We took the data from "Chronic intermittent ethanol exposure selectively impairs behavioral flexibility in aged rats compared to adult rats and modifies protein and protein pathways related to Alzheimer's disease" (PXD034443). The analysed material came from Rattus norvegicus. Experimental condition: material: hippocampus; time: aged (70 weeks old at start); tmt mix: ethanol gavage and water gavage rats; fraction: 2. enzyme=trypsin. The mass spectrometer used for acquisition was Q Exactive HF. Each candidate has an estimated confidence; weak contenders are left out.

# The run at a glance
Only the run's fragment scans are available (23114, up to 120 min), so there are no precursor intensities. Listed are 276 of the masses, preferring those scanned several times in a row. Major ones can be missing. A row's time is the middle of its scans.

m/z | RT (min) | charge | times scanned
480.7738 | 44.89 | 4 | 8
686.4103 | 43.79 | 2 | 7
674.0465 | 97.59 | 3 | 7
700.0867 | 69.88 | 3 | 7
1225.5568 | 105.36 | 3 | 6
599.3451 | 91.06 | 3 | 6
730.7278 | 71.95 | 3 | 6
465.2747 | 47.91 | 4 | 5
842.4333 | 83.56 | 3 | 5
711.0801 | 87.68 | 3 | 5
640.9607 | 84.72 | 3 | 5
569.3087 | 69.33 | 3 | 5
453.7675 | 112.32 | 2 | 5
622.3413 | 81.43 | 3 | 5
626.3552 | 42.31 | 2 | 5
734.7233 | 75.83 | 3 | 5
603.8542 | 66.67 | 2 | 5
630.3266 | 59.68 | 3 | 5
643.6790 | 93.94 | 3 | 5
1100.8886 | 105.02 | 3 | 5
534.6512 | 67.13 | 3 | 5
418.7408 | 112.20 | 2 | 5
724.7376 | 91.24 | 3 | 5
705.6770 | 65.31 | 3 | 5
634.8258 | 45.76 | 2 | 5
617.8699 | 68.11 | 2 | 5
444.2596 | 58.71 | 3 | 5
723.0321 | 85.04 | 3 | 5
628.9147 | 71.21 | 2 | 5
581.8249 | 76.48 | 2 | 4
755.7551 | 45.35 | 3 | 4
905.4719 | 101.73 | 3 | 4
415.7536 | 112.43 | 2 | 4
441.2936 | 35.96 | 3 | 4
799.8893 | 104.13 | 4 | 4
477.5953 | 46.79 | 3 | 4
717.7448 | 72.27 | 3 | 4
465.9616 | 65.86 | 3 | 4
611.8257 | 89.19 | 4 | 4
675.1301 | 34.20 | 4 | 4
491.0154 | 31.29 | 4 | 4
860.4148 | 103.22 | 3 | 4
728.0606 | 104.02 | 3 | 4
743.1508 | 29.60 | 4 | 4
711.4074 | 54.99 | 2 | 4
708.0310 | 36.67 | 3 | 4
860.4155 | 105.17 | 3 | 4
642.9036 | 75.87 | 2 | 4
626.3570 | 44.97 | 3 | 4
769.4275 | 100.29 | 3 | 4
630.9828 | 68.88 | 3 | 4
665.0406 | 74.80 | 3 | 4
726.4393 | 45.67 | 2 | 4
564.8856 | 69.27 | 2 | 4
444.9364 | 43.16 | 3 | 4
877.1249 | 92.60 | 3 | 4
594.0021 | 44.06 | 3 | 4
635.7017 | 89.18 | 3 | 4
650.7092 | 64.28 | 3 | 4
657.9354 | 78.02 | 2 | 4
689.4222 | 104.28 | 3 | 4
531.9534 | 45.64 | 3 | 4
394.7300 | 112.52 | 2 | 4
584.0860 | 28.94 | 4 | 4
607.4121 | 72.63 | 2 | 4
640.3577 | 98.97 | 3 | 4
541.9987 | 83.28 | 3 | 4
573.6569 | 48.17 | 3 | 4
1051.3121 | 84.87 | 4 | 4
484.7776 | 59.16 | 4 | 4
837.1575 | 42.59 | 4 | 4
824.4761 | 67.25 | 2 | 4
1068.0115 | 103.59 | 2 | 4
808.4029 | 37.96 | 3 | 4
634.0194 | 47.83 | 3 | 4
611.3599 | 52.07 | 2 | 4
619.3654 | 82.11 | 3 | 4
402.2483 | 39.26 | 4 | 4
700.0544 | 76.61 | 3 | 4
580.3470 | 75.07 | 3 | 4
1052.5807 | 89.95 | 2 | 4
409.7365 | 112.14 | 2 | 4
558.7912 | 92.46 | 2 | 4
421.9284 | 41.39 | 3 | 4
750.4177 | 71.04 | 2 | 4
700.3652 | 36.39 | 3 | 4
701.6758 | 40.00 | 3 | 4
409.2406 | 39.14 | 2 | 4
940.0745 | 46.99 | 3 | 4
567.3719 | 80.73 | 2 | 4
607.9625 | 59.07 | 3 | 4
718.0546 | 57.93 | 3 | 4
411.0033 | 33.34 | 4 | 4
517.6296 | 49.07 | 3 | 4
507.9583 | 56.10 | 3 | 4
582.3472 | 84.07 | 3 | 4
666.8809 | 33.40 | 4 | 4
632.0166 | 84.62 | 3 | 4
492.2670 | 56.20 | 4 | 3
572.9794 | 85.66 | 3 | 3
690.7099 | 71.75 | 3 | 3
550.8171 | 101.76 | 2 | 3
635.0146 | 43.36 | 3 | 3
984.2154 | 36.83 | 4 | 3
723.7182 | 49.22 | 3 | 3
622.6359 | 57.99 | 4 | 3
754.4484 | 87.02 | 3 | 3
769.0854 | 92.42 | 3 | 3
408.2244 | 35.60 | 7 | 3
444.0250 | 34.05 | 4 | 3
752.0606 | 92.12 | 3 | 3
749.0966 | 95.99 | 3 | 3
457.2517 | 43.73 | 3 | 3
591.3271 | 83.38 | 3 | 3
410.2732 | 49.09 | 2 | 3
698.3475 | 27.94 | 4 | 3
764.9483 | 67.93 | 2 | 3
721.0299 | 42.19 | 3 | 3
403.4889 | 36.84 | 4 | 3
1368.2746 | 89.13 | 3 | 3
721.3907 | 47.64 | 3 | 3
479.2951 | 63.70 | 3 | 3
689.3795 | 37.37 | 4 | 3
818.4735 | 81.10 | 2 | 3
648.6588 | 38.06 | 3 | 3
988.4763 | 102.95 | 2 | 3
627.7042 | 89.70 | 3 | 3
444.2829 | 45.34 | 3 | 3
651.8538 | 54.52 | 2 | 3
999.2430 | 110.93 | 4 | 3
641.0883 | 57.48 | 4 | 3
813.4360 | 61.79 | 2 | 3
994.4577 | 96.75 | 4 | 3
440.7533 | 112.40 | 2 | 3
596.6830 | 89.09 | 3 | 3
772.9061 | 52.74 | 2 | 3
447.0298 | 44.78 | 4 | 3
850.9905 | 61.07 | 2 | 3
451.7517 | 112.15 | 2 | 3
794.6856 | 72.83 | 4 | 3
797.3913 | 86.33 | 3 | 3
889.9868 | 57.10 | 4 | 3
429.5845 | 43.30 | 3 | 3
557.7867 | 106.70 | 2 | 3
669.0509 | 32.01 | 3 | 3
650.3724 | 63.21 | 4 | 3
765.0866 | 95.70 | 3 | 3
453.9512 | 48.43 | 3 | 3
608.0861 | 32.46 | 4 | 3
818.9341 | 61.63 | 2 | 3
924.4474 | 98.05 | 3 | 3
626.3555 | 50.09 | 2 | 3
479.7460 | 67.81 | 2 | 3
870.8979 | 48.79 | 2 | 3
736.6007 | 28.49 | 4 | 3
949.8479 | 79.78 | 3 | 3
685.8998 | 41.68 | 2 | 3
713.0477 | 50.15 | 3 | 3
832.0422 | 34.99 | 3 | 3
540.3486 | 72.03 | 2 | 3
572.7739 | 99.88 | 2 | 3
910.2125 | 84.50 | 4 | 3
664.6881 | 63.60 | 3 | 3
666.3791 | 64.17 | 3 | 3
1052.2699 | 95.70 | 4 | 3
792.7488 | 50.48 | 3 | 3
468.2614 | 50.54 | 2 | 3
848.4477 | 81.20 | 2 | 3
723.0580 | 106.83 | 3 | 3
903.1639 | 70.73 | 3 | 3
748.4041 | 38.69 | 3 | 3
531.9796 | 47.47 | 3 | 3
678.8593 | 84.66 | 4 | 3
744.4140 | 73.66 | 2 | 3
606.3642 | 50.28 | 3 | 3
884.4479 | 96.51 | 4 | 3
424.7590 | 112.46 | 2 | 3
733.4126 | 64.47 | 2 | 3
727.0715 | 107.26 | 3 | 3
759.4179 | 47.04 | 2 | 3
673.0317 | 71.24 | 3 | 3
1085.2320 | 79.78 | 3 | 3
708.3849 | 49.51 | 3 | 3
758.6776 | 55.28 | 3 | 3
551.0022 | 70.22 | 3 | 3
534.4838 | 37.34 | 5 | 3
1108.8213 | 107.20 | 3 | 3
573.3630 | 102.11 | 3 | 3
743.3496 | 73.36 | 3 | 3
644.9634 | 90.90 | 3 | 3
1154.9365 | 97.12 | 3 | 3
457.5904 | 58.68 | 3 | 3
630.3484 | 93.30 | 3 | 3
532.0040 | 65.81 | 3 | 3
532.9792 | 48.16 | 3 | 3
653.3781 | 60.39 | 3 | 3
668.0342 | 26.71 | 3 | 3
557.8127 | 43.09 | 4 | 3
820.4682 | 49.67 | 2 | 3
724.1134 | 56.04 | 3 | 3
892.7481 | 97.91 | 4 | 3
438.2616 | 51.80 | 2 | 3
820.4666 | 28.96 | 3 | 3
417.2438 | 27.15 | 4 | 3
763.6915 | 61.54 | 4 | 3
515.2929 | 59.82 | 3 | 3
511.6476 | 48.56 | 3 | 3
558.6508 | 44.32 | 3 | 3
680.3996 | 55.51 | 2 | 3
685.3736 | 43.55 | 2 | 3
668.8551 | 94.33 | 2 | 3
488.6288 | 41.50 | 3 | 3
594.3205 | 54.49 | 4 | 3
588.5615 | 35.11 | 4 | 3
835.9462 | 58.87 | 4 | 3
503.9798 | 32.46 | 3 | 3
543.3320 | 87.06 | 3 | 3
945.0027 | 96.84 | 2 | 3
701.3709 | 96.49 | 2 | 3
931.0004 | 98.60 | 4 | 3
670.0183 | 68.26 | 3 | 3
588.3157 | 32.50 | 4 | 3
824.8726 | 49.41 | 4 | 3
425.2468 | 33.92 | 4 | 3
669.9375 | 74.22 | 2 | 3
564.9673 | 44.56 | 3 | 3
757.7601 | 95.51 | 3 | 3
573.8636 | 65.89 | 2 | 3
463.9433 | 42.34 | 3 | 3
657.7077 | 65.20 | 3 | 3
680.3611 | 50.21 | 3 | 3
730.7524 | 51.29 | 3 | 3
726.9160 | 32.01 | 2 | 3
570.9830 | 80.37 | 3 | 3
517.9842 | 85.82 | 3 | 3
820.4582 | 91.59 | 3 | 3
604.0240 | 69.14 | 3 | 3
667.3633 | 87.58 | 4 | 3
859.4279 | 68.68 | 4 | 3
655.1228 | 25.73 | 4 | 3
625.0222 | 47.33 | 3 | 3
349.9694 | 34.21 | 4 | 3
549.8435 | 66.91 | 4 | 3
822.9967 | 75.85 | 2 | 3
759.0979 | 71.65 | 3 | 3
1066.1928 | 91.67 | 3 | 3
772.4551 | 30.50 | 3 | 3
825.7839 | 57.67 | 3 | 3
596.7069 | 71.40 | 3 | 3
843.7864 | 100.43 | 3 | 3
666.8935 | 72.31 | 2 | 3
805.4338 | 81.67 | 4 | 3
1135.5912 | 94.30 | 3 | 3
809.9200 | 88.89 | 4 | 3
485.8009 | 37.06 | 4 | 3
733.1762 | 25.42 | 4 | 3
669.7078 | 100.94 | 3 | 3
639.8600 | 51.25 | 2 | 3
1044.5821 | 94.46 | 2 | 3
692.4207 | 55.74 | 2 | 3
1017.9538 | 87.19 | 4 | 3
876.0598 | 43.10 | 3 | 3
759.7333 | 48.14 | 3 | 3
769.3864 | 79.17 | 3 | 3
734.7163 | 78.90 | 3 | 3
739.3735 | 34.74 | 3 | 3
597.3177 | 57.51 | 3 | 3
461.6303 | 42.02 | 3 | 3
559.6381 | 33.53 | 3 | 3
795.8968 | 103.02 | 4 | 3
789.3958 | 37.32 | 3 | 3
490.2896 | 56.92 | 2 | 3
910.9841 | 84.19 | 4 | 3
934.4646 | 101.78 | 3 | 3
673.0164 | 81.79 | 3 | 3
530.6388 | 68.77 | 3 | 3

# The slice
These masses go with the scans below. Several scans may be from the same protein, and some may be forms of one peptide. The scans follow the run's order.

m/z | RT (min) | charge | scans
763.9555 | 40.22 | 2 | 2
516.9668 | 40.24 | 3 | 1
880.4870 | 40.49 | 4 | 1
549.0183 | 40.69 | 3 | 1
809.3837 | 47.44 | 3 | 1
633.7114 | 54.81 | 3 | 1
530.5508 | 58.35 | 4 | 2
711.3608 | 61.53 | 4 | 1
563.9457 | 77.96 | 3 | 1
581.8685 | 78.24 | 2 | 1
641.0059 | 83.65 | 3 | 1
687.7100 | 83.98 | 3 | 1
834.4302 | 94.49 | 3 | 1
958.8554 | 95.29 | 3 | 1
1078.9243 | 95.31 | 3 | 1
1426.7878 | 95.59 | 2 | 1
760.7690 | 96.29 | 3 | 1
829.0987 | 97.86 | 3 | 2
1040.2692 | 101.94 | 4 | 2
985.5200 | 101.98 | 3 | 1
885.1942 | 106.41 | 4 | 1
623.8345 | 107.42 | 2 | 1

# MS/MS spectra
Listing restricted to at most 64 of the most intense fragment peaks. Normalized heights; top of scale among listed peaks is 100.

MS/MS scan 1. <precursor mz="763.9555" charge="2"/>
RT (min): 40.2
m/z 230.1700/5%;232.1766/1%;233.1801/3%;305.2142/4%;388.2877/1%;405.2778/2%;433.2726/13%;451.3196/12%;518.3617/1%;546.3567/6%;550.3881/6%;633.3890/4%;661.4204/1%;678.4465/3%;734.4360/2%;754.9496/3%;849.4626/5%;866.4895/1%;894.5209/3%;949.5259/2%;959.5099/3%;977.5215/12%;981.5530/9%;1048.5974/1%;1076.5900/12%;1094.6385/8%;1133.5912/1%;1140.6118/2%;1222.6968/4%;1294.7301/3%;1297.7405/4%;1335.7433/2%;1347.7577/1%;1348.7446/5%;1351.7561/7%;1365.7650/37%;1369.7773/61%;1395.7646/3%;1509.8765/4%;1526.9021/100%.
Suggested sequence: [TMTpro]-QLSESQVK[TMTpro]
Probability correct: 0.99
Peak annotations: y1 at 451.3196, y2 at 550.3881, y3 at 678.4465, y5 at 894.5209, y6 at 981.5530, y7 at 1094.6385, b1 at 433.2726, b2 at 546.3567, b3 at 633.3890, b5 at 849.4626, b6 at 977.5215, b7 at 1076.5900, y3-17 at 661.4204, b6-18 at 959.5099, a1 at 405.2778, a2 at 518.3617, a6 at 949.5259, a7 at 1048.5974, p-18^2 at 754.9496, p at 1526.9021, whole tag at 305.2142

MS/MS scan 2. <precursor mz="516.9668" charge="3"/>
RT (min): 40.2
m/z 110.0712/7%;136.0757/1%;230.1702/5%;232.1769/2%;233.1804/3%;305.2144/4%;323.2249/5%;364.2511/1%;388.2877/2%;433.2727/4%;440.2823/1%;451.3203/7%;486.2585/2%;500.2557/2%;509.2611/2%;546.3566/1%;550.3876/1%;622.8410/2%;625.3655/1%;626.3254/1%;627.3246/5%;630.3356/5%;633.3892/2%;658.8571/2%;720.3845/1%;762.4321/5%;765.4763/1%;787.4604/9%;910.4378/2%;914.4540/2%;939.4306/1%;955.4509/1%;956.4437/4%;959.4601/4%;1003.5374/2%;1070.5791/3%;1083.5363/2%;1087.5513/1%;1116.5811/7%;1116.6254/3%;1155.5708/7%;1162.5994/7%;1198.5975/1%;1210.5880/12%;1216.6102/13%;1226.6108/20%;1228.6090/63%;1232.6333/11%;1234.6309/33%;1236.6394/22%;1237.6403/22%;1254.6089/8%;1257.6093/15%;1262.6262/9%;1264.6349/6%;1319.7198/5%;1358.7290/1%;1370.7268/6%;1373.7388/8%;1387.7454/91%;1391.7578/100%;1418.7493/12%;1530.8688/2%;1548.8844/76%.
Suggested sequence: [TMTpro]-QLSESQVK[TMTpro] plus a sodium ion in place of a proton (+21.982 Da), site not determined
Probability correct: 0.40
Other contenders: another sequence or form [0.60]
Peak annotations: y1 at 451.3203, y2 at 550.3876, y4 at 765.4763, y6 at 1003.5374, y7 at 1116.6254, b1 at 433.2727, b2 at 546.3566, b3 at 633.3892, p at 1548.8844, whole tag at 305.2144

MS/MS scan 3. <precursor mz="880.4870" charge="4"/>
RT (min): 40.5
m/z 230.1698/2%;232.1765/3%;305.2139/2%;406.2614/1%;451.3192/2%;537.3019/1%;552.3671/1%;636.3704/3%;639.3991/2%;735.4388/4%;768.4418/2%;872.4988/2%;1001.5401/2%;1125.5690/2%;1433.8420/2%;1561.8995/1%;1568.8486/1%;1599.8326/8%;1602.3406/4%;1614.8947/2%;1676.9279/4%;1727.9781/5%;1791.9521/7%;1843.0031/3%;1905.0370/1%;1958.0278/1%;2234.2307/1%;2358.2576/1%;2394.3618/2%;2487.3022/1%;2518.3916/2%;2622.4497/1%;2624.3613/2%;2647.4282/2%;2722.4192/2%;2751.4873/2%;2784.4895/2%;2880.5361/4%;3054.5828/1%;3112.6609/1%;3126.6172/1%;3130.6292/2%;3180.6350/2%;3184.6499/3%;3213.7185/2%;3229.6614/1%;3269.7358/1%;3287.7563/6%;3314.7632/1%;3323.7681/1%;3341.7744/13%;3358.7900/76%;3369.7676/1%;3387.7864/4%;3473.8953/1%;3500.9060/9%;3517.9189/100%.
Suggested sequence: [TMTpro]-TMVVHEK[TMTpro]QDDLGK[TMTpro]GGNEESTK[TMTpro]
Probability correct: 0.99
Peak annotations: y1 at 451.3192, y2 at 552.3671, y3 at 639.3991, y4 at 768.4418, y8 at 1125.5690, y10 at 1614.8947, y11 at 1727.9781, y12 at 1843.0031, y13 at 1958.0278, y15 at 2518.3916, y16 at 2647.4282, y17 at 2784.4895, b1 at 406.2614, b2 at 537.3019, b3 at 636.3704, b4 at 735.4388, b5 at 872.4988, b6 at 1001.5401, b7 at 1433.8420, b8 at 1561.8995, b9 at 1676.9279, b10 at 1791.9521, b11 at 1905.0370, b13 at 2394.3618, b16 at 2622.4497, b17 at 2751.4873, b18 at 2880.5361, whole tag at 305.2139

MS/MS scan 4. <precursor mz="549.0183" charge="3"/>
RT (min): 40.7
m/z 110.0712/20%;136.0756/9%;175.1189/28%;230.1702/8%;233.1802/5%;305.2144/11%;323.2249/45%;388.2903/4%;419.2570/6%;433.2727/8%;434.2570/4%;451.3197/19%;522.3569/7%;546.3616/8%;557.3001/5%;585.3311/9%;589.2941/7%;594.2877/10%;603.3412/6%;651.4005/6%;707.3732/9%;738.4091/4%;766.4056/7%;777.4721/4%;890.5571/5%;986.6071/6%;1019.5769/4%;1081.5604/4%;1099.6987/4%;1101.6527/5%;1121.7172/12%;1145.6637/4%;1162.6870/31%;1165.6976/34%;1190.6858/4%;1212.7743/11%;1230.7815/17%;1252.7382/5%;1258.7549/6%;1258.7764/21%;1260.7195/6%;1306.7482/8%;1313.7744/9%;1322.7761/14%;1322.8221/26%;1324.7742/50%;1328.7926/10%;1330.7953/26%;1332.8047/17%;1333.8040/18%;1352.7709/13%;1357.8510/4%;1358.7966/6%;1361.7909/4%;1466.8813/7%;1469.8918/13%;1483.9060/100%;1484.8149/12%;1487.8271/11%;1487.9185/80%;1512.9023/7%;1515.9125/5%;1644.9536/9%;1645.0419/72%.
Suggested sequence: [TMTpro]-QLLHEK[TMTpro]IR
Probability correct: 0.90
Peak annotations: y1 at 175.1189, y5 at 986.6071, y6 at 1099.6987, y7 at 1212.7743, b1 at 433.2727, b2 at 546.3616, b6 at 1357.8510, p at 1645.0419, Imm-H at 110.0712, whole tag at 305.2144

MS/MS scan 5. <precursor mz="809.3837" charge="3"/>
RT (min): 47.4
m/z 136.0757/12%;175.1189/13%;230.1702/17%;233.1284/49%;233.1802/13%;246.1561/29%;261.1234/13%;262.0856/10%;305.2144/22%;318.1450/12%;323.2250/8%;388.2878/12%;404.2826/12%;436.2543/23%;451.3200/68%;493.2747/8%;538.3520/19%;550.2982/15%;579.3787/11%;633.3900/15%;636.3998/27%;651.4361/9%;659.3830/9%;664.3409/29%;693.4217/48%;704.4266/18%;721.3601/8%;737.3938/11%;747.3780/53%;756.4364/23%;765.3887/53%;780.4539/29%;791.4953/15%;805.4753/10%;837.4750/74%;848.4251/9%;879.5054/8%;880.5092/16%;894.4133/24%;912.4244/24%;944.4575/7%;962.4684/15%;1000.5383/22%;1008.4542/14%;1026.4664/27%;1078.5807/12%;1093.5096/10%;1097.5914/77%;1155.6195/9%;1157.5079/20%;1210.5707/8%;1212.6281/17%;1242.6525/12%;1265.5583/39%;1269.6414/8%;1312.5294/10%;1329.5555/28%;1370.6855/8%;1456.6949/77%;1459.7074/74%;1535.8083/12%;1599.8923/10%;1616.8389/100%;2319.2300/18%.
Suggested sequence: [TMTpro]-MGGGGTM[Oxidation]NMGDPYGSGGQK[TMTpro]
Probability correct: 0.99
Peak annotations: y1 at 451.3200, y2 at 579.3787, y3 at 636.3998, y4 at 693.4217, y5 at 780.4539, y6 at 837.4750, y7 at 1000.5383, y8 at 1097.5914, y9 at 1212.6281, y10 at 1269.6414, b1 at 436.2543, b2 at 493.2747, b3 at 550.2982, b5 at 664.3409, b6 at 765.3887, b7 at 912.4244, b8 at 1026.4664, b9 at 1157.5079, b11 at 1329.5555, b6-18 at 747.3780, b7-64 at 848.4251, b7-18 at 894.4133, b8-64 at 962.4684, b8-18 at 1008.4542, b9-64 at 1093.5096, b11-64 at 1265.5583, b11-17 at 1312.5294, a6 at 737.3938, internal PY-28 at 233.1284, internal PY at 261.1234, internal M[Oxidation]N at 262.0856, internal PYG at 318.1450, Imm-Y at 136.0757, whole tag at 305.2144

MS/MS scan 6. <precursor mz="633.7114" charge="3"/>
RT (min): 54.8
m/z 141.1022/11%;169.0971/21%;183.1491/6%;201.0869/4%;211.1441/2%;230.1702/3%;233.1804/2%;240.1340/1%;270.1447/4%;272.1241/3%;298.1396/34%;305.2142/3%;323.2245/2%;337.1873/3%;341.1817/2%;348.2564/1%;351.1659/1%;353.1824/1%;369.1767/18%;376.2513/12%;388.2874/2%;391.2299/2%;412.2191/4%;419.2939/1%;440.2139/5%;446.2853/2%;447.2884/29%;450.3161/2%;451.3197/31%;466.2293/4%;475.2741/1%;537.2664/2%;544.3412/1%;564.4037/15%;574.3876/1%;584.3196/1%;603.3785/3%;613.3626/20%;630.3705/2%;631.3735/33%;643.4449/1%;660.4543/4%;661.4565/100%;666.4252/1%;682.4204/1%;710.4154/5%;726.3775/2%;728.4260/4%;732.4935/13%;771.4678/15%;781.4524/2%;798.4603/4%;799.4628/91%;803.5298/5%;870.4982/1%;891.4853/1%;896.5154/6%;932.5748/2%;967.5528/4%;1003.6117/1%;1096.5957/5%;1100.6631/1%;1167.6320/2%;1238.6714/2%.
Suggested sequence: [TMTpro]-AAPSPAPAEAAPLK[TMTpro]
Probability correct: 0.99
Peak annotations: y1 at 451.3197, y2 at 564.4037, y3 at 661.4565, y4 at 732.4935, y5 at 803.5298, y6 at 932.5748, y7 at 1003.6117, y8 at 1100.6631, b1 at 376.2513, b2 at 447.2884, b3 at 544.3412, b4 at 631.3735, b5 at 728.4260, b6 at 799.4628, b7 at 896.5154, b8 at 967.5528, b9 at 1096.5957, b10 at 1167.6320, b11 at 1238.6714, y3-18 at 643.4449, b4-18 at 613.3626, b5-18 at 710.4154, b6-18 at 781.4524, a1 at 348.2564, a2 at 419.2939, a4 at 603.3785, a6 at 771.4678, internal AP-28 at 141.1022, internal AP at 169.0971, internal PL-28 at 183.1491, internal AE at 201.0869, internal PL at 211.1441, internal APA at 240.1340, internal AEA at 272.1241, internal PAE at 298.1396, internal PAPA at 337.1873, internal APSP at 353.1824, internal APAE at 369.1767, internal PAEAA at 440.2139, internal PAPAE at 466.2293, internal PAPAEA at 537.2664, whole tag at 305.2142

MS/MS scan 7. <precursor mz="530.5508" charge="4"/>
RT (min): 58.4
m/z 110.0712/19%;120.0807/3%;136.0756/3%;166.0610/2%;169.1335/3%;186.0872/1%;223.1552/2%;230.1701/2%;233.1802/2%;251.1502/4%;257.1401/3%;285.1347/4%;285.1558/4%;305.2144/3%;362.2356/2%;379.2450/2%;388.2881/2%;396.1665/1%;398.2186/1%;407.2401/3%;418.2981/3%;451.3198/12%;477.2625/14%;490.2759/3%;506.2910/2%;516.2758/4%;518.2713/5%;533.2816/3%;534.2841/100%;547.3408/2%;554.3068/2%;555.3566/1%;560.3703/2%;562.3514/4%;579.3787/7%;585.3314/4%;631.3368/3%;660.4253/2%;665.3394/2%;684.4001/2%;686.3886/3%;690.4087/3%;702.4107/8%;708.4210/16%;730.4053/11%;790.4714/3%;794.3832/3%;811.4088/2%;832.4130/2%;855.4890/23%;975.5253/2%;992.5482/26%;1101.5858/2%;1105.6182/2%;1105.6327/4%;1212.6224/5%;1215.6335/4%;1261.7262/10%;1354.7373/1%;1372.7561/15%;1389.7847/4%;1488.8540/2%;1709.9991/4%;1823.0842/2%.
Suggested sequence: [TMTpro]-GDGPVQGVIHFEQK[TMTpro]
Probability correct: 0.99
Peak annotations: y1 at 451.3198, y2 at 579.3787, y3 at 708.4210, y4 at 855.4890, y5 at 992.5482, y6 at 1105.6327, y8 at 1261.7262, y9 at 1389.7847, y10 at 1488.8540, b1 at 362.2356, b2 at 477.2625, b3 at 534.2841, b4 at 631.3368, b5 at 730.4053, y2-17 at 562.3514, y3-18 at 690.4087, y5-17 at 975.5253, y9-17 at 1372.7561, y9-18^2 at 686.3886, b3-18 at 516.2758, a3 at 506.2910, a5 at 702.4107, internal QG at 186.0872, internal IH-28 at 223.1552, internal IH at 251.1502, internal HF-28 at 257.1401, internal HF at 285.1347, internal VQG at 285.1558, internal IHF at 398.2186, internal GVIH at 407.2401, Imm-H at 110.0712, Imm-F at 120.0807, whole tag at 305.2144

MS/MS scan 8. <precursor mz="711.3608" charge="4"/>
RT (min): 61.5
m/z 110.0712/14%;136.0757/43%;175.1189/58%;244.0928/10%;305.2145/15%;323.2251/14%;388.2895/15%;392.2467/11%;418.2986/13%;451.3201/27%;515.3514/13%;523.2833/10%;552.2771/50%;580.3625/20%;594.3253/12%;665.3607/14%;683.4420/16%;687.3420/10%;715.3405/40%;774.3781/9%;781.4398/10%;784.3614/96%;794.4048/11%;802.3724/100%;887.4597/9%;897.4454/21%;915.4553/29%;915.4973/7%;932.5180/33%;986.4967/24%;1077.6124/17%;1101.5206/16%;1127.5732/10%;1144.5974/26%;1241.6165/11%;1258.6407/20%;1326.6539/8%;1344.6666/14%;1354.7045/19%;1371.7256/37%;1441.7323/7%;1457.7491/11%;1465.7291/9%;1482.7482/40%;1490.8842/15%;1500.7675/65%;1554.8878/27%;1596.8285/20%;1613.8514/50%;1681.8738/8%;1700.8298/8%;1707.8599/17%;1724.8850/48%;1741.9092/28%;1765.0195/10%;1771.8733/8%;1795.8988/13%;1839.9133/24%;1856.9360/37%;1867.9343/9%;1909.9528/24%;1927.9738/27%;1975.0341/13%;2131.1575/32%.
Suggested sequence: [TMTpro]-SC[Carbamidomethyl]YSLADQLELNPDFSRPNRR
Probability correct: 0.99
Peak annotations: y1 at 175.1189, y7 at 932.5180, y9 at 1144.5974, y10 at 1258.6407, y11 at 1371.7256, y12 at 1500.7675, y13 at 1613.8514, y14 at 1741.9092, y15 at 1856.9360, y16 at 1927.9738, b1 at 392.2467, b2 at 552.2771, b3 at 715.3405, b4 at 802.3724, b5 at 915.4553, b6 at 986.4967, b7 at 1101.5206, b13 at 1795.8988, y7-17 at 915.4973, y9-17 at 1127.5732, y10-17 at 1241.6165, y11-17 at 1354.7045, y12-18 at 1482.7482, y13-17 at 1596.8285, y14-17 at 1724.8850, y15-17 at 1839.9133, y16-18 at 1909.9528, b4-18 at 784.3614, b5-18 at 897.4454, a3 at 687.3420, a4 at 774.3781, a5 at 887.4597, internal DQ at 244.0928, Imm-Y at 136.0757, whole tag at 305.2145

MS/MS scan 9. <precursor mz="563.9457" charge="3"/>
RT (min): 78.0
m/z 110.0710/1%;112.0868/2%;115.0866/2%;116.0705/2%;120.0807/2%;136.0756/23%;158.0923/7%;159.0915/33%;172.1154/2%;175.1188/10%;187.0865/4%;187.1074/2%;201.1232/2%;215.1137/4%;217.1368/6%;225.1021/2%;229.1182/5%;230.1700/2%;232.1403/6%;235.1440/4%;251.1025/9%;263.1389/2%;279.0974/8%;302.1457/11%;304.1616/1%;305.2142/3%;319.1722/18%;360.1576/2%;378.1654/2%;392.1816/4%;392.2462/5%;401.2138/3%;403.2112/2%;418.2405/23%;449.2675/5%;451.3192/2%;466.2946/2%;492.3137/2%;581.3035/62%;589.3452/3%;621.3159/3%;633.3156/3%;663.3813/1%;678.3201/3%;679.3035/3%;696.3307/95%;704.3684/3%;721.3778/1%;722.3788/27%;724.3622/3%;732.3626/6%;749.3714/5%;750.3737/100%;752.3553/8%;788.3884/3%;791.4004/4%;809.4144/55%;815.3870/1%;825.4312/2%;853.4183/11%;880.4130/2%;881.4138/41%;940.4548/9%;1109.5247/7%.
Suggested sequence: [TMTpro]-SGDWMIDYVSGR
Probability correct: 0.99
Peak annotations: y1 at 175.1188, y2 at 232.1403, y3 at 319.1722, y4 at 418.2405, y5 at 581.3035, y6 at 696.3307, y7 at 809.4144, y8 at 940.4548, b1 at 392.2462, b2 at 449.2675, b4 at 750.3737, b5 at 881.4138, b7 at 1109.5247, y1-17 at 158.0923, y2-17 at 215.1137, y3-17 at 302.1457, y4-17 at 401.2138, y6-18 at 678.3201, y6-17 at 679.3035, y7-18 at 791.4004, b4-18 at 732.3626, a4 at 722.3788, a5 at 853.4183, internal VS at 187.1074, internal ID-28 at 201.1232, internal ID at 229.1182, internal YV-28 at 235.1440, internal DY-28 at 251.1025, internal YV at 263.1389, internal DY at 279.0974, internal MID at 360.1576, internal DYV at 378.1654, internal IDY at 392.1816, Imm-R-17 at 112.0868, Imm-Y at 136.0756, Imm-W at 159.0915, whole tag at 305.2142

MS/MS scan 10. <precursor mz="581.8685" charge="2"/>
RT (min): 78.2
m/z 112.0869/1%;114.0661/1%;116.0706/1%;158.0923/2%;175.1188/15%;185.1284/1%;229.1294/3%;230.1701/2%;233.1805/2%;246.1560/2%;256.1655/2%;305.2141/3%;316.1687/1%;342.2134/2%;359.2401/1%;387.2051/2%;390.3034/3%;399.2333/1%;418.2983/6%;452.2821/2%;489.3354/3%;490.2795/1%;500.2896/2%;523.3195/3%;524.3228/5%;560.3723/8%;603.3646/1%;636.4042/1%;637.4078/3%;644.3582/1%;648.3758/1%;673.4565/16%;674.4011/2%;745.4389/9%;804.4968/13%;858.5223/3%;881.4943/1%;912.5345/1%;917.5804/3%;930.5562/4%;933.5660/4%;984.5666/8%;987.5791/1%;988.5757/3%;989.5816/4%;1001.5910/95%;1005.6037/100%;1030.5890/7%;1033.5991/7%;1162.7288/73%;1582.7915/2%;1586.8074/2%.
Suggested sequence: [TMTpro]-IAALMLAR
Probability correct: 0.99
Peak annotations: y1 at 175.1188, y2 at 246.1560, y3 at 359.2401, y4 at 490.2795, y5 at 603.3646, y6 at 674.4011, y7 at 745.4389, b1 at 418.2983, b2 at 489.3354, b3 at 560.3723, b4 at 673.4565, b5 at 804.4968, b6 at 917.5804, y1-17 at 158.0923, y2-17 at 229.1294, y3-17 at 342.2134, a1 at 390.3034, p at 1162.7288, internal AAL at 256.1655, internal ALM at 316.1687, internal AALM at 387.2051, Imm-R-17 at 112.0869, whole tag at 305.2141

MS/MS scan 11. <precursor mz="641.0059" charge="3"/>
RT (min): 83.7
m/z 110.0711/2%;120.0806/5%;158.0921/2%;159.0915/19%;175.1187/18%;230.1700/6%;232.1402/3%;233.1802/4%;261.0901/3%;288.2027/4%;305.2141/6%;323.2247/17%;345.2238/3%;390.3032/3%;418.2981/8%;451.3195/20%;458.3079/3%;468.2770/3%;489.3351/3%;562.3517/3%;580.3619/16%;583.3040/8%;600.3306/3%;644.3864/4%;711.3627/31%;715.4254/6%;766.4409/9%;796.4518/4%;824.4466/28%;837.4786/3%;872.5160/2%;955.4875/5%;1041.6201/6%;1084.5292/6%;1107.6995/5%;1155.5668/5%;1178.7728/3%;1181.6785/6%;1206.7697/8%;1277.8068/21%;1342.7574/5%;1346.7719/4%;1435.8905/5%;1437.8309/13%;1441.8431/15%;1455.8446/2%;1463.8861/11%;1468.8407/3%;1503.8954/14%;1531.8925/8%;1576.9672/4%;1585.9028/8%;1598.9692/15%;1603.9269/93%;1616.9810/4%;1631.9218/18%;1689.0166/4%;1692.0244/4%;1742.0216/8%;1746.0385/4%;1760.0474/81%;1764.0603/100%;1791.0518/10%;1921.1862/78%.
Suggested sequence: [TMTpro]-YDQLMEAWEK[TMTpro]
Probability correct: 0.99
Peak annotations: y1 at 451.3195, y2 at 580.3619, y3 at 766.4409, y4 at 837.4786, b1 at 468.2770, b2 at 583.3040, b3 at 711.3627, b4 at 824.4466, b5 at 955.4875, b6 at 1084.5292, b7 at 1155.5668, y2-18 at 562.3517, a4 at 796.4518, Imm-W at 159.0915, whole tag at 305.2141

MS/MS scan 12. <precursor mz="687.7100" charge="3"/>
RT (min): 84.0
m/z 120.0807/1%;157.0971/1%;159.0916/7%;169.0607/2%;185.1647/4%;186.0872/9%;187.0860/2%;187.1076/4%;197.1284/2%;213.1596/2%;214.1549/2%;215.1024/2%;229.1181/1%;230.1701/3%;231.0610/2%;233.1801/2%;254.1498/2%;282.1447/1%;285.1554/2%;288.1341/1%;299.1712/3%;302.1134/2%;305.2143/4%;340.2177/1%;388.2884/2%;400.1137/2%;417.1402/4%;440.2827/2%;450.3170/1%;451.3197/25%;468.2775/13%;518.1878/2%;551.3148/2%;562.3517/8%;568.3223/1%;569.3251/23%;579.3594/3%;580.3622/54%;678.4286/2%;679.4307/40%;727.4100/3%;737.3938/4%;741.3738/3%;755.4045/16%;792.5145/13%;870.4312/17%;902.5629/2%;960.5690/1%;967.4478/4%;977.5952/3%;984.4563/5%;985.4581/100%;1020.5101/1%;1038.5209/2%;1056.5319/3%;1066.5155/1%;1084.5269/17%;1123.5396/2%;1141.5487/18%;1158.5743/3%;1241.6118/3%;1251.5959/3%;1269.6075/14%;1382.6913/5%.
Suggested sequence: [TMTpro]-YTWDDVGQLVEK[TMTpro]
Probability correct: 0.99
Peak annotations: y1 at 451.3197, y2 at 580.3622, y3 at 679.4307, y3^2 at 340.2177, y4 at 792.5145, y6 at 977.5952, b1 at 468.2775, b2 at 569.3251, b3 at 755.4045, b4 at 870.4312, b5 at 985.4581, b6 at 1084.5269, b7 at 1141.5487, b8 at 1269.6075, b9 at 1382.6913, y2-18 at 562.3517, y5-18 at 902.5629, y6-17 at 960.5690, b2-18 at 551.3148, b3-18 at 737.3938, b5-18 at 967.4478, b6-18 at 1066.5155, b7-18 at 1123.5396, b8-18 at 1251.5959, a1 at 440.2827, a3 at 727.4100, a6 at 1056.5319, a8 at 1241.6118, internal VG at 157.0971, internal LV-28 at 185.1647, internal GQ at 186.0872, internal DV-28 at 187.1076, internal LV at 213.1596, internal DV at 215.1024, internal VE at 229.1181, internal DD at 231.0610, internal VGQ at 285.1554, internal TW at 288.1341, internal GQL at 299.1712, internal WD at 302.1134, internal WDD at 417.1402, internal TWDD at 518.1878, Imm-W at 159.0916, whole tag at 305.2143

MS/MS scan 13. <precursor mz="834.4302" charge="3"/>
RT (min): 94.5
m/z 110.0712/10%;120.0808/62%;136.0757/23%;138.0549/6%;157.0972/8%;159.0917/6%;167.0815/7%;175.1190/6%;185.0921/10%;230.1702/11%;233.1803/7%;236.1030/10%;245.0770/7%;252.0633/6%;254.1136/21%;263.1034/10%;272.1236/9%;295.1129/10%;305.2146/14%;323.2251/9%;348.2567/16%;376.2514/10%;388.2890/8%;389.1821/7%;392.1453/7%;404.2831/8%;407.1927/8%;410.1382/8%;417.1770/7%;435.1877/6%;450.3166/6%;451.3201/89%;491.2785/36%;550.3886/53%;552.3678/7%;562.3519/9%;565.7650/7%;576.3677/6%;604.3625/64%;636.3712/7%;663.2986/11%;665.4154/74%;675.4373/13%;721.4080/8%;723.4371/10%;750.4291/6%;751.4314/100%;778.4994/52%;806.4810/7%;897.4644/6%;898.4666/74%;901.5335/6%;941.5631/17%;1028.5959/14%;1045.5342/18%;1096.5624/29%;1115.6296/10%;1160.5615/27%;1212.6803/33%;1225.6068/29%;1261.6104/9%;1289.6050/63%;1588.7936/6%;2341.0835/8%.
Suggested sequence: [TMTpro]-ADIFM[Oxidation]FDEPSSYLDVK[TMTpro]
Probability correct: 0.99
Peak annotations: y1 at 451.3201, y2 at 550.3886, y3 at 665.4154, y4 at 778.4994, y5 at 941.5631, y6 at 1028.5959, y7 at 1115.6296, y8 at 1212.6803, b1 at 376.2514, b2 at 491.2785, b3 at 604.3625, b4 at 751.4314, b5 at 898.4666, b6 at 1045.5342, b7 at 1160.5615, b8 at 1289.6050, b7-64 at 1096.5624, b8-64 at 1225.6068, a1 at 348.2567, a3 at 576.3677, a4 at 723.4371, a8 at 1261.6104, internal PS-28 at 157.0972, internal PS-18 at 167.0815, internal PS at 185.0921, internal DE at 245.0770, internal PSS-18 at 254.1136, internal FD at 263.1034, internal PSS at 272.1236, internal FM[Oxidation] at 295.1129, internal FDE at 392.1453, internal M[Oxidation]FD at 410.1382, internal PSSY at 435.1877, internal PSSYLD at 663.2986, Imm-F at 120.0808, Imm-Y at 136.0757, whole tag at 305.2146

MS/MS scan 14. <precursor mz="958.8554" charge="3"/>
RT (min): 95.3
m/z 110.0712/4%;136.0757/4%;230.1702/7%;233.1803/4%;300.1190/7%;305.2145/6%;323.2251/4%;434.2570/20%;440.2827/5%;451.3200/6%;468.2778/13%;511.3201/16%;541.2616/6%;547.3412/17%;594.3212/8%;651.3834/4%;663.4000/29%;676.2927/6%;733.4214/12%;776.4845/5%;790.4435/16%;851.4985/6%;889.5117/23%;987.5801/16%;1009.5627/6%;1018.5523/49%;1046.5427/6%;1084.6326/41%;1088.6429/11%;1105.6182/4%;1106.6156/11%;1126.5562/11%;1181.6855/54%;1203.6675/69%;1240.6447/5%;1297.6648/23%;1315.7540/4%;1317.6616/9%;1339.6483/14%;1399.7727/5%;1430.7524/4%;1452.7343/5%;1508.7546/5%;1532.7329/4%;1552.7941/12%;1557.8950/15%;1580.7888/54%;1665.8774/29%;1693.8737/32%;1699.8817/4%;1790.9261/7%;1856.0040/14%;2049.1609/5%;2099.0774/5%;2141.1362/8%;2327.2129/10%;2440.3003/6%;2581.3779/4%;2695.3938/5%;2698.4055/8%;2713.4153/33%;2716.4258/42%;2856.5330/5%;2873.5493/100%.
Suggested sequence: [TMTpro]-EIWGVEPSDLQIPPPNLPK[TMTpro]D + a sodium ion in place of a proton (+21.982 Da) (site open)
Probability correct: 0.90
Peak annotations: y3 at 663.4000, y4 at 776.4845, y6 at 987.5801, y7 at 1084.6326, y8 at 1181.6855, b1 at 434.2570, b2 at 547.3412, b3 at 733.4214, b4 at 790.4435, b5 at 889.5117, b6 at 1018.5523, b9 at 1339.6483, b10 at 1452.7343, b11 at 1580.7888, b12 at 1693.8737, b13 at 1790.9261, b16 at 2099.0774, a11 at 1552.7941, a12 at 1665.8774, whole tag at 305.2145

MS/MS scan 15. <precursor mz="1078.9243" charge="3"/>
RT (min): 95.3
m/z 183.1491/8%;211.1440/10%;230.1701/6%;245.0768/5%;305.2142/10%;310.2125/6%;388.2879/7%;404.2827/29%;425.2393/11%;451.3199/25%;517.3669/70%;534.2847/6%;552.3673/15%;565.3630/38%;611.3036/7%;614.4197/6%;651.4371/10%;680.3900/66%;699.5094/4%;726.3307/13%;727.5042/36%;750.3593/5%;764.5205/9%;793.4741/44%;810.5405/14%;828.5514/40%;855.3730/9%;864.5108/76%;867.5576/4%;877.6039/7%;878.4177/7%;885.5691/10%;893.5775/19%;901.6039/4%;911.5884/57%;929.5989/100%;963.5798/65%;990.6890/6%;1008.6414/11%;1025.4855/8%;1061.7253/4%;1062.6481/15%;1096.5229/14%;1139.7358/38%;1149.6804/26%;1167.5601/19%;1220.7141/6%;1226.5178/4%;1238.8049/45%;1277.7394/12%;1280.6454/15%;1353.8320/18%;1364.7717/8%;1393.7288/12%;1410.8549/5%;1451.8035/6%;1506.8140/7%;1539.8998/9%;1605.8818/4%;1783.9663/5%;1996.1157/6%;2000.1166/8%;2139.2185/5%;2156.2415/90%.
Suggested sequence: [TMTpro]-VLPLTTPLVDGEDESSGASVVAIDNK[TMTpro]
Probability correct: 0.99
Peak annotations: y1 at 451.3199, y2 at 565.3630, y3 at 680.3900, y4 at 793.4741, y5 at 864.5108, y6 at 963.5798, y7 at 1062.6481, y8 at 1149.6804, y9 at 1220.7141, y10 at 1277.7394, y11 at 1364.7717, y12 at 1451.8035, b1 at 404.2827, b2 at 517.3669, b3 at 614.4197, b4 at 727.5042, b5 at 828.5514, b6 at 929.5989, b8 at 1139.7358, b9 at 1238.8049, b10 at 1353.8320, b11 at 1410.8549, b12 at 1539.8998, b14 at 1783.9663, b5-18 at 810.5405, b6-18 at 911.5884, b7-18 at 1008.6414, a4 at 699.5094, a6 at 901.6039, internal LP-28 at 183.1491, internal LP at 211.1440, internal ED at 245.0768, internal PLV at 310.2125, internal PLVD at 425.2393, internal PLVDGE at 611.3036, whole tag at 305.2142

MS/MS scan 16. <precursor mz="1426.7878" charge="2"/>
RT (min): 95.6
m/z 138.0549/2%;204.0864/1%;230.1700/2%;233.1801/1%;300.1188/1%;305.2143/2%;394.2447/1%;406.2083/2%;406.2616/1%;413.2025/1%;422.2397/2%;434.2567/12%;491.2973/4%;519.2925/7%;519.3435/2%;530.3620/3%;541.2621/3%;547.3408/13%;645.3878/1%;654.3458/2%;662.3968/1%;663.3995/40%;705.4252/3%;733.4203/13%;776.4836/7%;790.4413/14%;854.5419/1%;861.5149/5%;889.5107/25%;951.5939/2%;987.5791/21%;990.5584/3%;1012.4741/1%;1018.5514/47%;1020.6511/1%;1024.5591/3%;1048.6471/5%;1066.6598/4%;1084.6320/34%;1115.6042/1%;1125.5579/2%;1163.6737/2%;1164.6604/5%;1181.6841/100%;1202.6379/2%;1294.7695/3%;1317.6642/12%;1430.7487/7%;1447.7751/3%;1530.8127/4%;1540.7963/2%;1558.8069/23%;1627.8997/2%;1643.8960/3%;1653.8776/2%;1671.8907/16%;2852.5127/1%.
Relative to scan 14, this peptide measures about 21.98 Da lighter. Shared peaks include that scan's b4, b5, b6, y3, y4, y6, y7 and y8. Shifted by that mass: that scan's b9 to 1317.6642, b10 to 1430.7487, b11 to 1558.8069, b12 to 1671.8907.
Suggested sequence: [TMTpro]-EIWGVEPSDLQIPPPNLPK[TMTpro]D
Probability correct: 0.99
Peak annotations: y3 at 663.3995, y4 at 776.4836, y6 at 987.5791, y7 at 1084.6320, y8 at 1181.6841, y9 at 1294.7695, b1 at 434.2567, b2 at 547.3408, b3 at 733.4203, b4 at 790.4413, b5 at 889.5107, b6 at 1018.5514, b7 at 1115.6042, b8 at 1202.6379, b9 at 1317.6642, b10 at 1430.7487, b11 at 1558.8069, b12 at 1671.8907, y3-18 at 645.3878, y8-18 at 1163.6737, y8-17 at 1164.6604, b11-18 at 1540.7963, b12-18 at 1653.8776, a1 at 406.2616, a2 at 519.3435, a3 at 705.4252, a5 at 861.5149, a6 at 990.5584, a11 at 1530.8127, a12 at 1643.8960, internal PSD at 300.1188, internal PPPN at 406.2083, internal VEPS at 413.2025, internal PPNL at 422.2397, internal PPPNL at 519.2925, internal PK[TMTpro] at 530.3620, internal PSDLQ at 541.2621, internal PSDLQI at 654.3458, internal PNLPK[TMTpro] at 854.5419, internal PPNLPK[TMTpro] at 951.5939, whole tag at 305.2143

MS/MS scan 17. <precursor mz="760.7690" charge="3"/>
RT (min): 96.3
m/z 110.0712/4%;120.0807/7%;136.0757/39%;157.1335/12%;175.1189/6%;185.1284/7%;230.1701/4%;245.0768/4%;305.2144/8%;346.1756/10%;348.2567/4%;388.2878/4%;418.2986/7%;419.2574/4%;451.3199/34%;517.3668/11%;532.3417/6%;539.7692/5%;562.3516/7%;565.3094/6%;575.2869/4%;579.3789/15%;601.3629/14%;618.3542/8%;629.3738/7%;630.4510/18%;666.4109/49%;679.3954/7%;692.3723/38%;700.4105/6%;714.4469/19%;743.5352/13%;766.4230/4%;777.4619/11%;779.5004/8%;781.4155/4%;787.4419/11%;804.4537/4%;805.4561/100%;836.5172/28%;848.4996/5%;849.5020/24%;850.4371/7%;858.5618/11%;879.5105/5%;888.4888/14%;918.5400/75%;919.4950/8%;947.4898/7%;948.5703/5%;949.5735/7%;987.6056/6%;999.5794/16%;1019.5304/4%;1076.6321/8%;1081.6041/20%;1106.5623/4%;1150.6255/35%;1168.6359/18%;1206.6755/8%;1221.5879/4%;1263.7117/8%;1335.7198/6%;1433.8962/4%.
Suggested sequence: [TMTpro]-NLC[Carbamidomethyl]LLYSLYGISQK[TMTpro]
Probability correct: 0.99
Peak annotations: y1 at 451.3199, y2 at 579.3789, y3 at 666.4109, y4 at 779.5004, y5 at 836.5172, y6 at 999.5794, b1 at 419.2574, b2 at 532.3417, b3 at 692.3723, b4 at 805.4561, b5 at 918.5400, b6 at 1081.6041, b7 at 1168.6359, y2-17 at 562.3516, b4-18 at 787.4419, b7-18 at 1150.6255, b8-18 at 1263.7117, a4 at 777.4619, Imm-Y at 136.0757, whole tag at 305.2144

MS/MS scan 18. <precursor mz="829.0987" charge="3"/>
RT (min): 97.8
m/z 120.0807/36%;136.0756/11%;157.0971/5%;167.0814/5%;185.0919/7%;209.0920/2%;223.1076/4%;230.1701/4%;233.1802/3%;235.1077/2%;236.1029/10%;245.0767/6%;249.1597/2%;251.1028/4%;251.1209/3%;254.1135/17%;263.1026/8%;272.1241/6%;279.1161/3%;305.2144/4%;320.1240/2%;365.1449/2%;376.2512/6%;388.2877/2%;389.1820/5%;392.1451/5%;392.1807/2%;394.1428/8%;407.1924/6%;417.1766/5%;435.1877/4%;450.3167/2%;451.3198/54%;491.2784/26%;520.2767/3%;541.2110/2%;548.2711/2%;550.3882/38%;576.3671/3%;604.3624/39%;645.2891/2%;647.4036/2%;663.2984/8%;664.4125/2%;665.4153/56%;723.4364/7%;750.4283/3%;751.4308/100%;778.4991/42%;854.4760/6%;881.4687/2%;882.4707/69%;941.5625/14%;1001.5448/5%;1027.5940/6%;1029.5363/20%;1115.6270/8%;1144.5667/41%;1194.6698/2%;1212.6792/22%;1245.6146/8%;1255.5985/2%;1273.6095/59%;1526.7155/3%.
Relative to scan 13, this peptide measures about 15.99 Da lighter. Recurring here: scan 13's b4, y1, y2, y3, y4, y5, y7 and y8. Moved by the same mass: scan 13's b5 to 882.4707, b6 to 1029.5363, b7 to 1144.5667, b8 to 1273.6095.
Suggested sequence: [TMTpro]-ADIFMFDEPSSYLDVK[TMTpro]
Probability correct: 0.99
Peak annotations: y1 at 451.3198, y2 at 550.3882, y3 at 665.4153, y4 at 778.4991, y5 at 941.5625, y7 at 1115.6270, y8 at 1212.6792, b1 at 376.2512, b2 at 491.2784, b3 at 604.3624, b4 at 751.4308, b5 at 882.4707, b6 at 1029.5363, b7 at 1144.5667, b8 at 1273.6095, y3-18 at 647.4036, y8-18 at 1194.6698, b8-18 at 1255.5985, b11-18 at 1526.7155, a3 at 576.3671, a4 at 723.4364, a5 at 854.4760, a6 at 1001.5448, a8 at 1245.6146, internal PS-28 at 157.0971, internal PS-18 at 167.0814, internal PS at 185.0919, internal SY-28 at 223.1076, internal FD-28 at 235.1077, internal DE at 245.0767, internal SY at 251.1028, internal FM-28 at 251.1209, internal PSS-18 at 254.1135, internal FD at 263.1026, internal PSS at 272.1241, internal FM at 279.1161, internal FDE at 392.1451, internal YLD at 392.1807, internal MFD at 394.1428, internal PSSY at 435.1877, internal FMFD at 541.2110, internal PSSYL at 548.2711, internal PSSYLD at 663.2984, Imm-F at 120.0807, Imm-Y at 136.0756, whole tag at 305.2144

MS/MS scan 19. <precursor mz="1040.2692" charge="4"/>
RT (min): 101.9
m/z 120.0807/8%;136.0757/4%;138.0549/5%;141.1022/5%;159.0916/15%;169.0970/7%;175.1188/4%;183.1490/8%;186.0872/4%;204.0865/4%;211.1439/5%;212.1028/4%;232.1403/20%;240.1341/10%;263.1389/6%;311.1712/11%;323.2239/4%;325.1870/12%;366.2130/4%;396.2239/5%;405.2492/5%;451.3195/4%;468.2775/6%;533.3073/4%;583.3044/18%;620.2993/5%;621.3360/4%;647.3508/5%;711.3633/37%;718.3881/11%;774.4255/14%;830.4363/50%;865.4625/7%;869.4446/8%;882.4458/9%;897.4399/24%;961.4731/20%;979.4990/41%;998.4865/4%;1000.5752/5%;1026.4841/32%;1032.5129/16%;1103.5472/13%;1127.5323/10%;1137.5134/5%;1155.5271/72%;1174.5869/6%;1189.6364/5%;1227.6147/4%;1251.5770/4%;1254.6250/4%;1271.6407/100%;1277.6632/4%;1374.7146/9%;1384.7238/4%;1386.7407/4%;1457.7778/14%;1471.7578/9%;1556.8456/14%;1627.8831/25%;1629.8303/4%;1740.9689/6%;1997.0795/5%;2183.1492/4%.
Suggested sequence: [TMTpro]-YDQWEEPPPLGANAFNPLNASASLPAAAMPITTADGR
Probability correct: 0.99
Peak annotations: y1 at 175.1188, y2 at 232.1403, y6 at 620.2993, y8 at 830.4363, y9 at 961.4731, y10 at 1032.5129, y11 at 1103.5472, y12 at 1174.5869, y13 at 1271.6407, y14 at 1384.7238, y15 at 1471.7578, y17 at 1629.8303, b1 at 468.2775, b2 at 583.3044, b3 at 711.3633, b4 at 897.4399, b5 at 1026.4841, b6 at 1155.5271, y13-17 at 1254.6250, y25-17^2 at 1227.6147, b6-18 at 1137.5134, a4 at 869.4446, a5 at 998.4865, a6 at 1127.5323, internal PA-28 at 141.1022, internal PA at 169.0970, internal PL-28 at 183.1490, internal AN at 186.0872, internal PL at 211.1439, internal NP at 212.1028, internal PAA at 240.1341, internal PAAA at 311.1712, internal NPL at 325.1870, internal PLNA at 396.2239, internal PPPL at 405.2492, internal PPPLGA at 533.3073, Imm-F at 120.0807, Imm-Y at 136.0757, Imm-W at 159.0916
Likely interfering peptide: [TMTpro]-FDK[TMTpro]EEEAVAIANAADVGLAGYFYSQDPAQIWR/4 at m/z 1039.04, with b6 at 1386.7407, b7 at 1457.7778, b8 at 1556.8456, b9 at 1627.8831, b10 at 1740.9689, b13 at 1997.0795, b15 at 2183.1492

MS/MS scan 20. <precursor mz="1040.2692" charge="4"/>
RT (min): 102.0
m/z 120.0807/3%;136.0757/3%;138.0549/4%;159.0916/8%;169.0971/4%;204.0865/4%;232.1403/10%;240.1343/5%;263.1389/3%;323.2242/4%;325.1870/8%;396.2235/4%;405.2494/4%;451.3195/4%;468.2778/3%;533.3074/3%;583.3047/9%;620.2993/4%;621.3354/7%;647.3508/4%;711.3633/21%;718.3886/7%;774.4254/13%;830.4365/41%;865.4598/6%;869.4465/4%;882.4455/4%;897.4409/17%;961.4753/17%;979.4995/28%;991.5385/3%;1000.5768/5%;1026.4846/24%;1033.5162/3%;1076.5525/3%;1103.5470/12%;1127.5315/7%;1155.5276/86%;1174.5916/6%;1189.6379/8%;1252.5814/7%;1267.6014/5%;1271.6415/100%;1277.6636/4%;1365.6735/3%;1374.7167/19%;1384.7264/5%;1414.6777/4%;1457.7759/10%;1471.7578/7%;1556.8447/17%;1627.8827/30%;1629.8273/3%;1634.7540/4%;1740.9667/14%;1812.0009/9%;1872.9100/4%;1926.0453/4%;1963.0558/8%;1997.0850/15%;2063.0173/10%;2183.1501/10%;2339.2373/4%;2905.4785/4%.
The same precursor as scan 19 and at about the same time. Recurring here: scan 19's y8, y9, y11, y12, y13, y14, y15 and y17.
Suggested sequence: [TMTpro]-YDQWEEPPPLGANAFNPLNASASLPAAAMPITTADGR
Probability correct: 0.99
Peak annotations: y2 at 232.1403, y6 at 620.2993, y8 at 830.4365, y9 at 961.4753, y11 at 1103.5470, y12 at 1174.5916, y13 at 1271.6415, y14 at 1384.7264, y15 at 1471.7578, y17 at 1629.8273, b1 at 468.2778, b2 at 583.3047, b3 at 711.3633, b4 at 897.4409, b5 at 1026.4846, b6 at 1155.5276, b7 at 1252.5814, b14 at 1872.9100, a4 at 869.4465, a6 at 1127.5315, internal PA at 169.0971, internal PAA at 240.1343, internal NPL at 325.1870, internal PLNA at 396.2235, internal PPPL at 405.2494, internal PPPLGA at 533.3074, Imm-F at 120.0807, Imm-Y at 136.0757, Imm-W at 159.0916
Likely interfering peptide: [TMTpro]-FDK[TMTpro]EEEAVAIANAADVGLAGYFYSQDPAQIWR/4 at m/z 1039.04, with b7 at 1457.7759, b8 at 1556.8447, b9 at 1627.8827, b10 at 1740.9667, b11 at 1812.0009, b12 at 1926.0453, b13 at 1997.0850, b15 at 2183.1501, b17 at 2339.2373

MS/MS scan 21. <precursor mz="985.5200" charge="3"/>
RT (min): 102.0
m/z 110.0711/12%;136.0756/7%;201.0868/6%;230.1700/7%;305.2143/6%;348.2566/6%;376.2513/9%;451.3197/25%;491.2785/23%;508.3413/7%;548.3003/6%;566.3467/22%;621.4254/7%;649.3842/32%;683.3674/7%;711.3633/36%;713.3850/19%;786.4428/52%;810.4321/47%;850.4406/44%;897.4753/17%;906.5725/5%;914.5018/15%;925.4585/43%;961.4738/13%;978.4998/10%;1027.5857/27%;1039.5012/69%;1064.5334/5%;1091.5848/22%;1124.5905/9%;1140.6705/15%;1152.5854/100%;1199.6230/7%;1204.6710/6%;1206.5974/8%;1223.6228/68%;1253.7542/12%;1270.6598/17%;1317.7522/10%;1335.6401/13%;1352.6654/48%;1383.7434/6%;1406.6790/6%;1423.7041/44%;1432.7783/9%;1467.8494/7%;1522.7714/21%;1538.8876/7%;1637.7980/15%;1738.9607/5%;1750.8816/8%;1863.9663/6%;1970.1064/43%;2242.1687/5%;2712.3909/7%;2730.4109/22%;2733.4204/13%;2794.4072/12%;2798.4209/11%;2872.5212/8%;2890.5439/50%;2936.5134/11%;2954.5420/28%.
Suggested sequence: [TMTpro]-ADGYVDNLAEAVDLLLQHM[Oxidation]DK[TMTpro]
Probability correct: 0.99
Peak annotations: y1 at 451.3197, y2 at 566.3467, y3 at 713.3850, y4 at 850.4406, y5 at 978.4998, y6 at 1091.5848, y7 at 1204.6710, y8 at 1317.7522, y9 at 1432.7783, b1 at 376.2513, b2 at 491.2785, b3 at 548.3003, b4 at 711.3633, b5 at 810.4321, b6 at 925.4585, b7 at 1039.5012, b8 at 1152.5854, b9 at 1223.6228, b10 at 1352.6654, b11 at 1423.7041, b12 at 1522.7714, b13 at 1637.7980, b14 at 1750.8816, b15 at 1863.9663, b18 at 2242.1687, y3-64 at 649.3842, y4-64 at 786.4428, y5-64 at 914.5018, y5-17 at 961.4738, y6-64 at 1027.5857, y7-64 at 1140.6705, y8-64 at 1253.7542, y10-64 at 1467.8494, y11-64 at 1538.8876, y13-64 at 1738.9607, b9-17 at 1206.5974, b10-17 at 1335.6401, b11-17 at 1406.6790, a1 at 348.2566, a4 at 683.3674, a8 at 1124.5905, p at 2954.5420, internal AE at 201.0868, Imm-H at 110.0711, Imm-Y at 136.0756, whole tag at 305.2143

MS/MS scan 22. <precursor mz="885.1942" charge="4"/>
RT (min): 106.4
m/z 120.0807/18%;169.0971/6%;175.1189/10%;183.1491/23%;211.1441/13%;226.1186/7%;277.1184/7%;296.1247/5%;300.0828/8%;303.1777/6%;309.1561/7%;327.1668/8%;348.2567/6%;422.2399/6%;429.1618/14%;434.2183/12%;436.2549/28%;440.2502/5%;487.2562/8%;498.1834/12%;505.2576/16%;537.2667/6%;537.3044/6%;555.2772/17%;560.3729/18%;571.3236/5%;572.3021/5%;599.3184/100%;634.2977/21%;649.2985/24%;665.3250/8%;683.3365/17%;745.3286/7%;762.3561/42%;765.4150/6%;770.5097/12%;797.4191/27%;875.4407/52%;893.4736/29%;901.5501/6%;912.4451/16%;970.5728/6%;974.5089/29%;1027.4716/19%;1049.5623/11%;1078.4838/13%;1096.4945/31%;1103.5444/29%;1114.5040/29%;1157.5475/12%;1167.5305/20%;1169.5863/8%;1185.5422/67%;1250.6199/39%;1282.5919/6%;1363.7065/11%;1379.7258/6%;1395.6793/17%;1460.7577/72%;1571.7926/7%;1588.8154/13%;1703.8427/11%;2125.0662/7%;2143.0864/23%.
Suggested sequence: [TMTpro]-MYPTDDSAPLPAGTLDQPLFEVIQEAMQR
Probability correct: 0.99
Peak annotations: y1 at 175.1189, y2 at 303.1777, y3 at 434.2183, y4 at 505.2576, y5 at 634.2977, y6 at 762.3561, y7 at 875.4407, y8 at 974.5089, y9 at 1103.5444, y10 at 1250.6199, y11 at 1363.7065, y12 at 1460.7577, y13 at 1588.8154, y14 at 1703.8427, y19 at 2143.0864, b1 at 436.2549, b2 at 599.3184, b4 at 797.4191, b5 at 912.4451, b6 at 1027.4716, b7 at 1114.5040, b8 at 1185.5422, b9 at 1282.5919, b10 at 1395.6793, y6-17 at 745.3286, y13-17 at 1571.7926, y19-18 at 2125.0662, b7-18 at 1096.4945, b8-18 at 1167.5305, a2 at 571.3236, a8 at 1157.5475, internal AP at 169.0971, internal PL-28 at 183.1491, internal PL at 211.1441, internal QP at 226.1186, internal FE at 277.1184, internal PAGT at 327.1668, internal PTDD at 429.1618, internal PAGTL at 440.2502, internal PLFE at 487.2562, internal PLPAGT at 537.3044, internal PAGTLD at 555.2772, Imm-F at 120.0807

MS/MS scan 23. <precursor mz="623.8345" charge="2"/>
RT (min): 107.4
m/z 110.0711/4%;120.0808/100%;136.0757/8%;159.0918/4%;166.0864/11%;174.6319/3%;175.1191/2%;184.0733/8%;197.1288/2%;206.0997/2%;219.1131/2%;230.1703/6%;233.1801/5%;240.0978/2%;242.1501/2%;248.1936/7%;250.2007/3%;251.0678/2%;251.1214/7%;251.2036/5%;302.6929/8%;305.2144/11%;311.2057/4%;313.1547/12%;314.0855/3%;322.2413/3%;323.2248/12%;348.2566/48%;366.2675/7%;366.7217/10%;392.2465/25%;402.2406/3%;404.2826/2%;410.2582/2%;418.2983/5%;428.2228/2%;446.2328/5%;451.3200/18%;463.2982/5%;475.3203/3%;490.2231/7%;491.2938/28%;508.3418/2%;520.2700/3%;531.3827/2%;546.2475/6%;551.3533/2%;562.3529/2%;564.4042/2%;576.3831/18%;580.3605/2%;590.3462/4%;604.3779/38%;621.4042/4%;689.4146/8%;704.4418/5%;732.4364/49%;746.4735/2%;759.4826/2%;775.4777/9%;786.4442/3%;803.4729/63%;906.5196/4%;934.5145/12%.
Suggested sequence: [TMTpro]-WLQAMFF
Probability correct: 0.98
Peak annotations: y1 at 166.0864, y2 at 313.1547, b1 at 491.2938, b2 at 604.3779, b3 at 732.4364, b4 at 803.4729, b5 at 934.5145, b4-17 at 786.4442, a1 at 463.2982, a2 at 576.3831, a3 at 704.4418, a4 at 775.4777, a5 at 906.5196, internal LQ at 242.1501, Imm-F at 120.0808, Imm-W at 159.0918, whole tag at 305.2144

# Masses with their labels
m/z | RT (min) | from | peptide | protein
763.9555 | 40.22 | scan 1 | [TMTpro]-QLSESQVK[TMTpro] | Ppp2ca
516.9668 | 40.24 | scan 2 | [TMTpro]-QLSESQVK[TMTpro] with a sodium ion in place of a proton (+21.982 Da); the site is not settled (only a guess) | Ppp2ca, if the peptide is right
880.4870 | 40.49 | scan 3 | [TMTpro]-TMVVHEK[TMTpro]QDDLGK[TMTpro]GGNEESTK[TMTpro] | Sod1
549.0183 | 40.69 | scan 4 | [TMTpro]-QLLHEK[TMTpro]IR | Abce1
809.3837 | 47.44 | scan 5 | [TMTpro]-MGGGGTM[Oxidation]NMGDPYGSGGQK[TMTpro] | Sfpq
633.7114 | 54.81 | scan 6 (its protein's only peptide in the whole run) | [TMTpro]-AAPSPAPAEAAPLK[TMTpro] | Bag3 (rests on one peptide)
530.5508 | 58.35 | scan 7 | [TMTpro]-GDGPVQGVIHFEQK[TMTpro] | Sod1
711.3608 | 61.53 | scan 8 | [TMTpro]-SC[Carbamidomethyl]YSLADQLELNPDFSRPNRR | Agl
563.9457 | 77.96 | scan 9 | [TMTpro]-SGDWMIDYVSGR | Agl
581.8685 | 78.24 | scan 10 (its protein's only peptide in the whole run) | [TMTpro]-IAALMLAR | Ccdc177 (rests on one peptide)
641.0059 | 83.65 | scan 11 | [TMTpro]-YDQLMEAWEK[TMTpro] | Ncor2
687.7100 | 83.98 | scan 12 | [TMTpro]-YTWDDVGQLVEK[TMTpro] | Agl
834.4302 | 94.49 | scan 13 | [TMTpro]-ADIFM[Oxidation]FDEPSSYLDVK[TMTpro] | Abce1
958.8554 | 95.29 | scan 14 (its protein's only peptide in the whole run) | [TMTpro]-EIWGVEPSDLQIPPPNLPK[TMTpro]D plus a sodium ion in place of a proton (+21.982 Da), site not determined | Pygb (rests on one peptide)
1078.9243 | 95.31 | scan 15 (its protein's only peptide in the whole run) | [TMTpro]-VLPLTTPLVDGEDESSGASVVAIDNK[TMTpro] | Tsc22d1 (rests on one peptide)
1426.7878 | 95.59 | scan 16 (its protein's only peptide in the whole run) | [TMTpro]-EIWGVEPSDLQIPPPNLPK[TMTpro]D | Pygb (rests on one peptide)
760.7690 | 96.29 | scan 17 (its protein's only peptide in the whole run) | [TMTpro]-NLC[Carbamidomethyl]LLYSLYGISQK[TMTpro] | Acox1 (rests on one peptide)
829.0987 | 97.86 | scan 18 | [TMTpro]-ADIFMFDEPSSYLDVK[TMTpro] | Abce1
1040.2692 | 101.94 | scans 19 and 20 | [TMTpro]-YDQWEEPPPLGANAFNPLNASASLPAAAMPITTADGR | Ncor2
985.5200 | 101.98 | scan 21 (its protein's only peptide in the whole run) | [TMTpro]-ADGYVDNLAEAVDLLLQHM[Oxidation]DK[TMTpro] | Lhpp (rests on one peptide)
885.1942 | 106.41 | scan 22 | [TMTpro]-MYPTDDSAPLPAGTLDQPLFEVIQEAMQR | Agl
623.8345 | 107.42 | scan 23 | [TMTpro]-WLQAMFF | Agl

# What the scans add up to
- Scans 3 and 7: 2 peptides of Superoxide dismutase [Cu-Zn] (Sod1, P07632). These scans cover residues 11-24 and 117-137 of its 154 residues.
- Scans 4, 13 and 18: 2 peptides of ATP-binding cassette sub-family E member 1 (Abce1, A6IYH8). These scans cover residues 235-250 and 426-433 of its 599 residues.
- Scans 8, 9, 12, 22 and 23: 5 peptides of Glycogen debranching enzyme (Agl, A6HVA9). These scans cover residues 171-203, 962-973, 987-993 and 1182-1210 of its 1532 residues.
- Scans 11, 19 and 20: 2 peptides of Nuclear receptor co-repressor 2 (Ncor2, A0A0G2JU91). These scans cover residues 302-311 and 2382-2418 of its 2546 residues.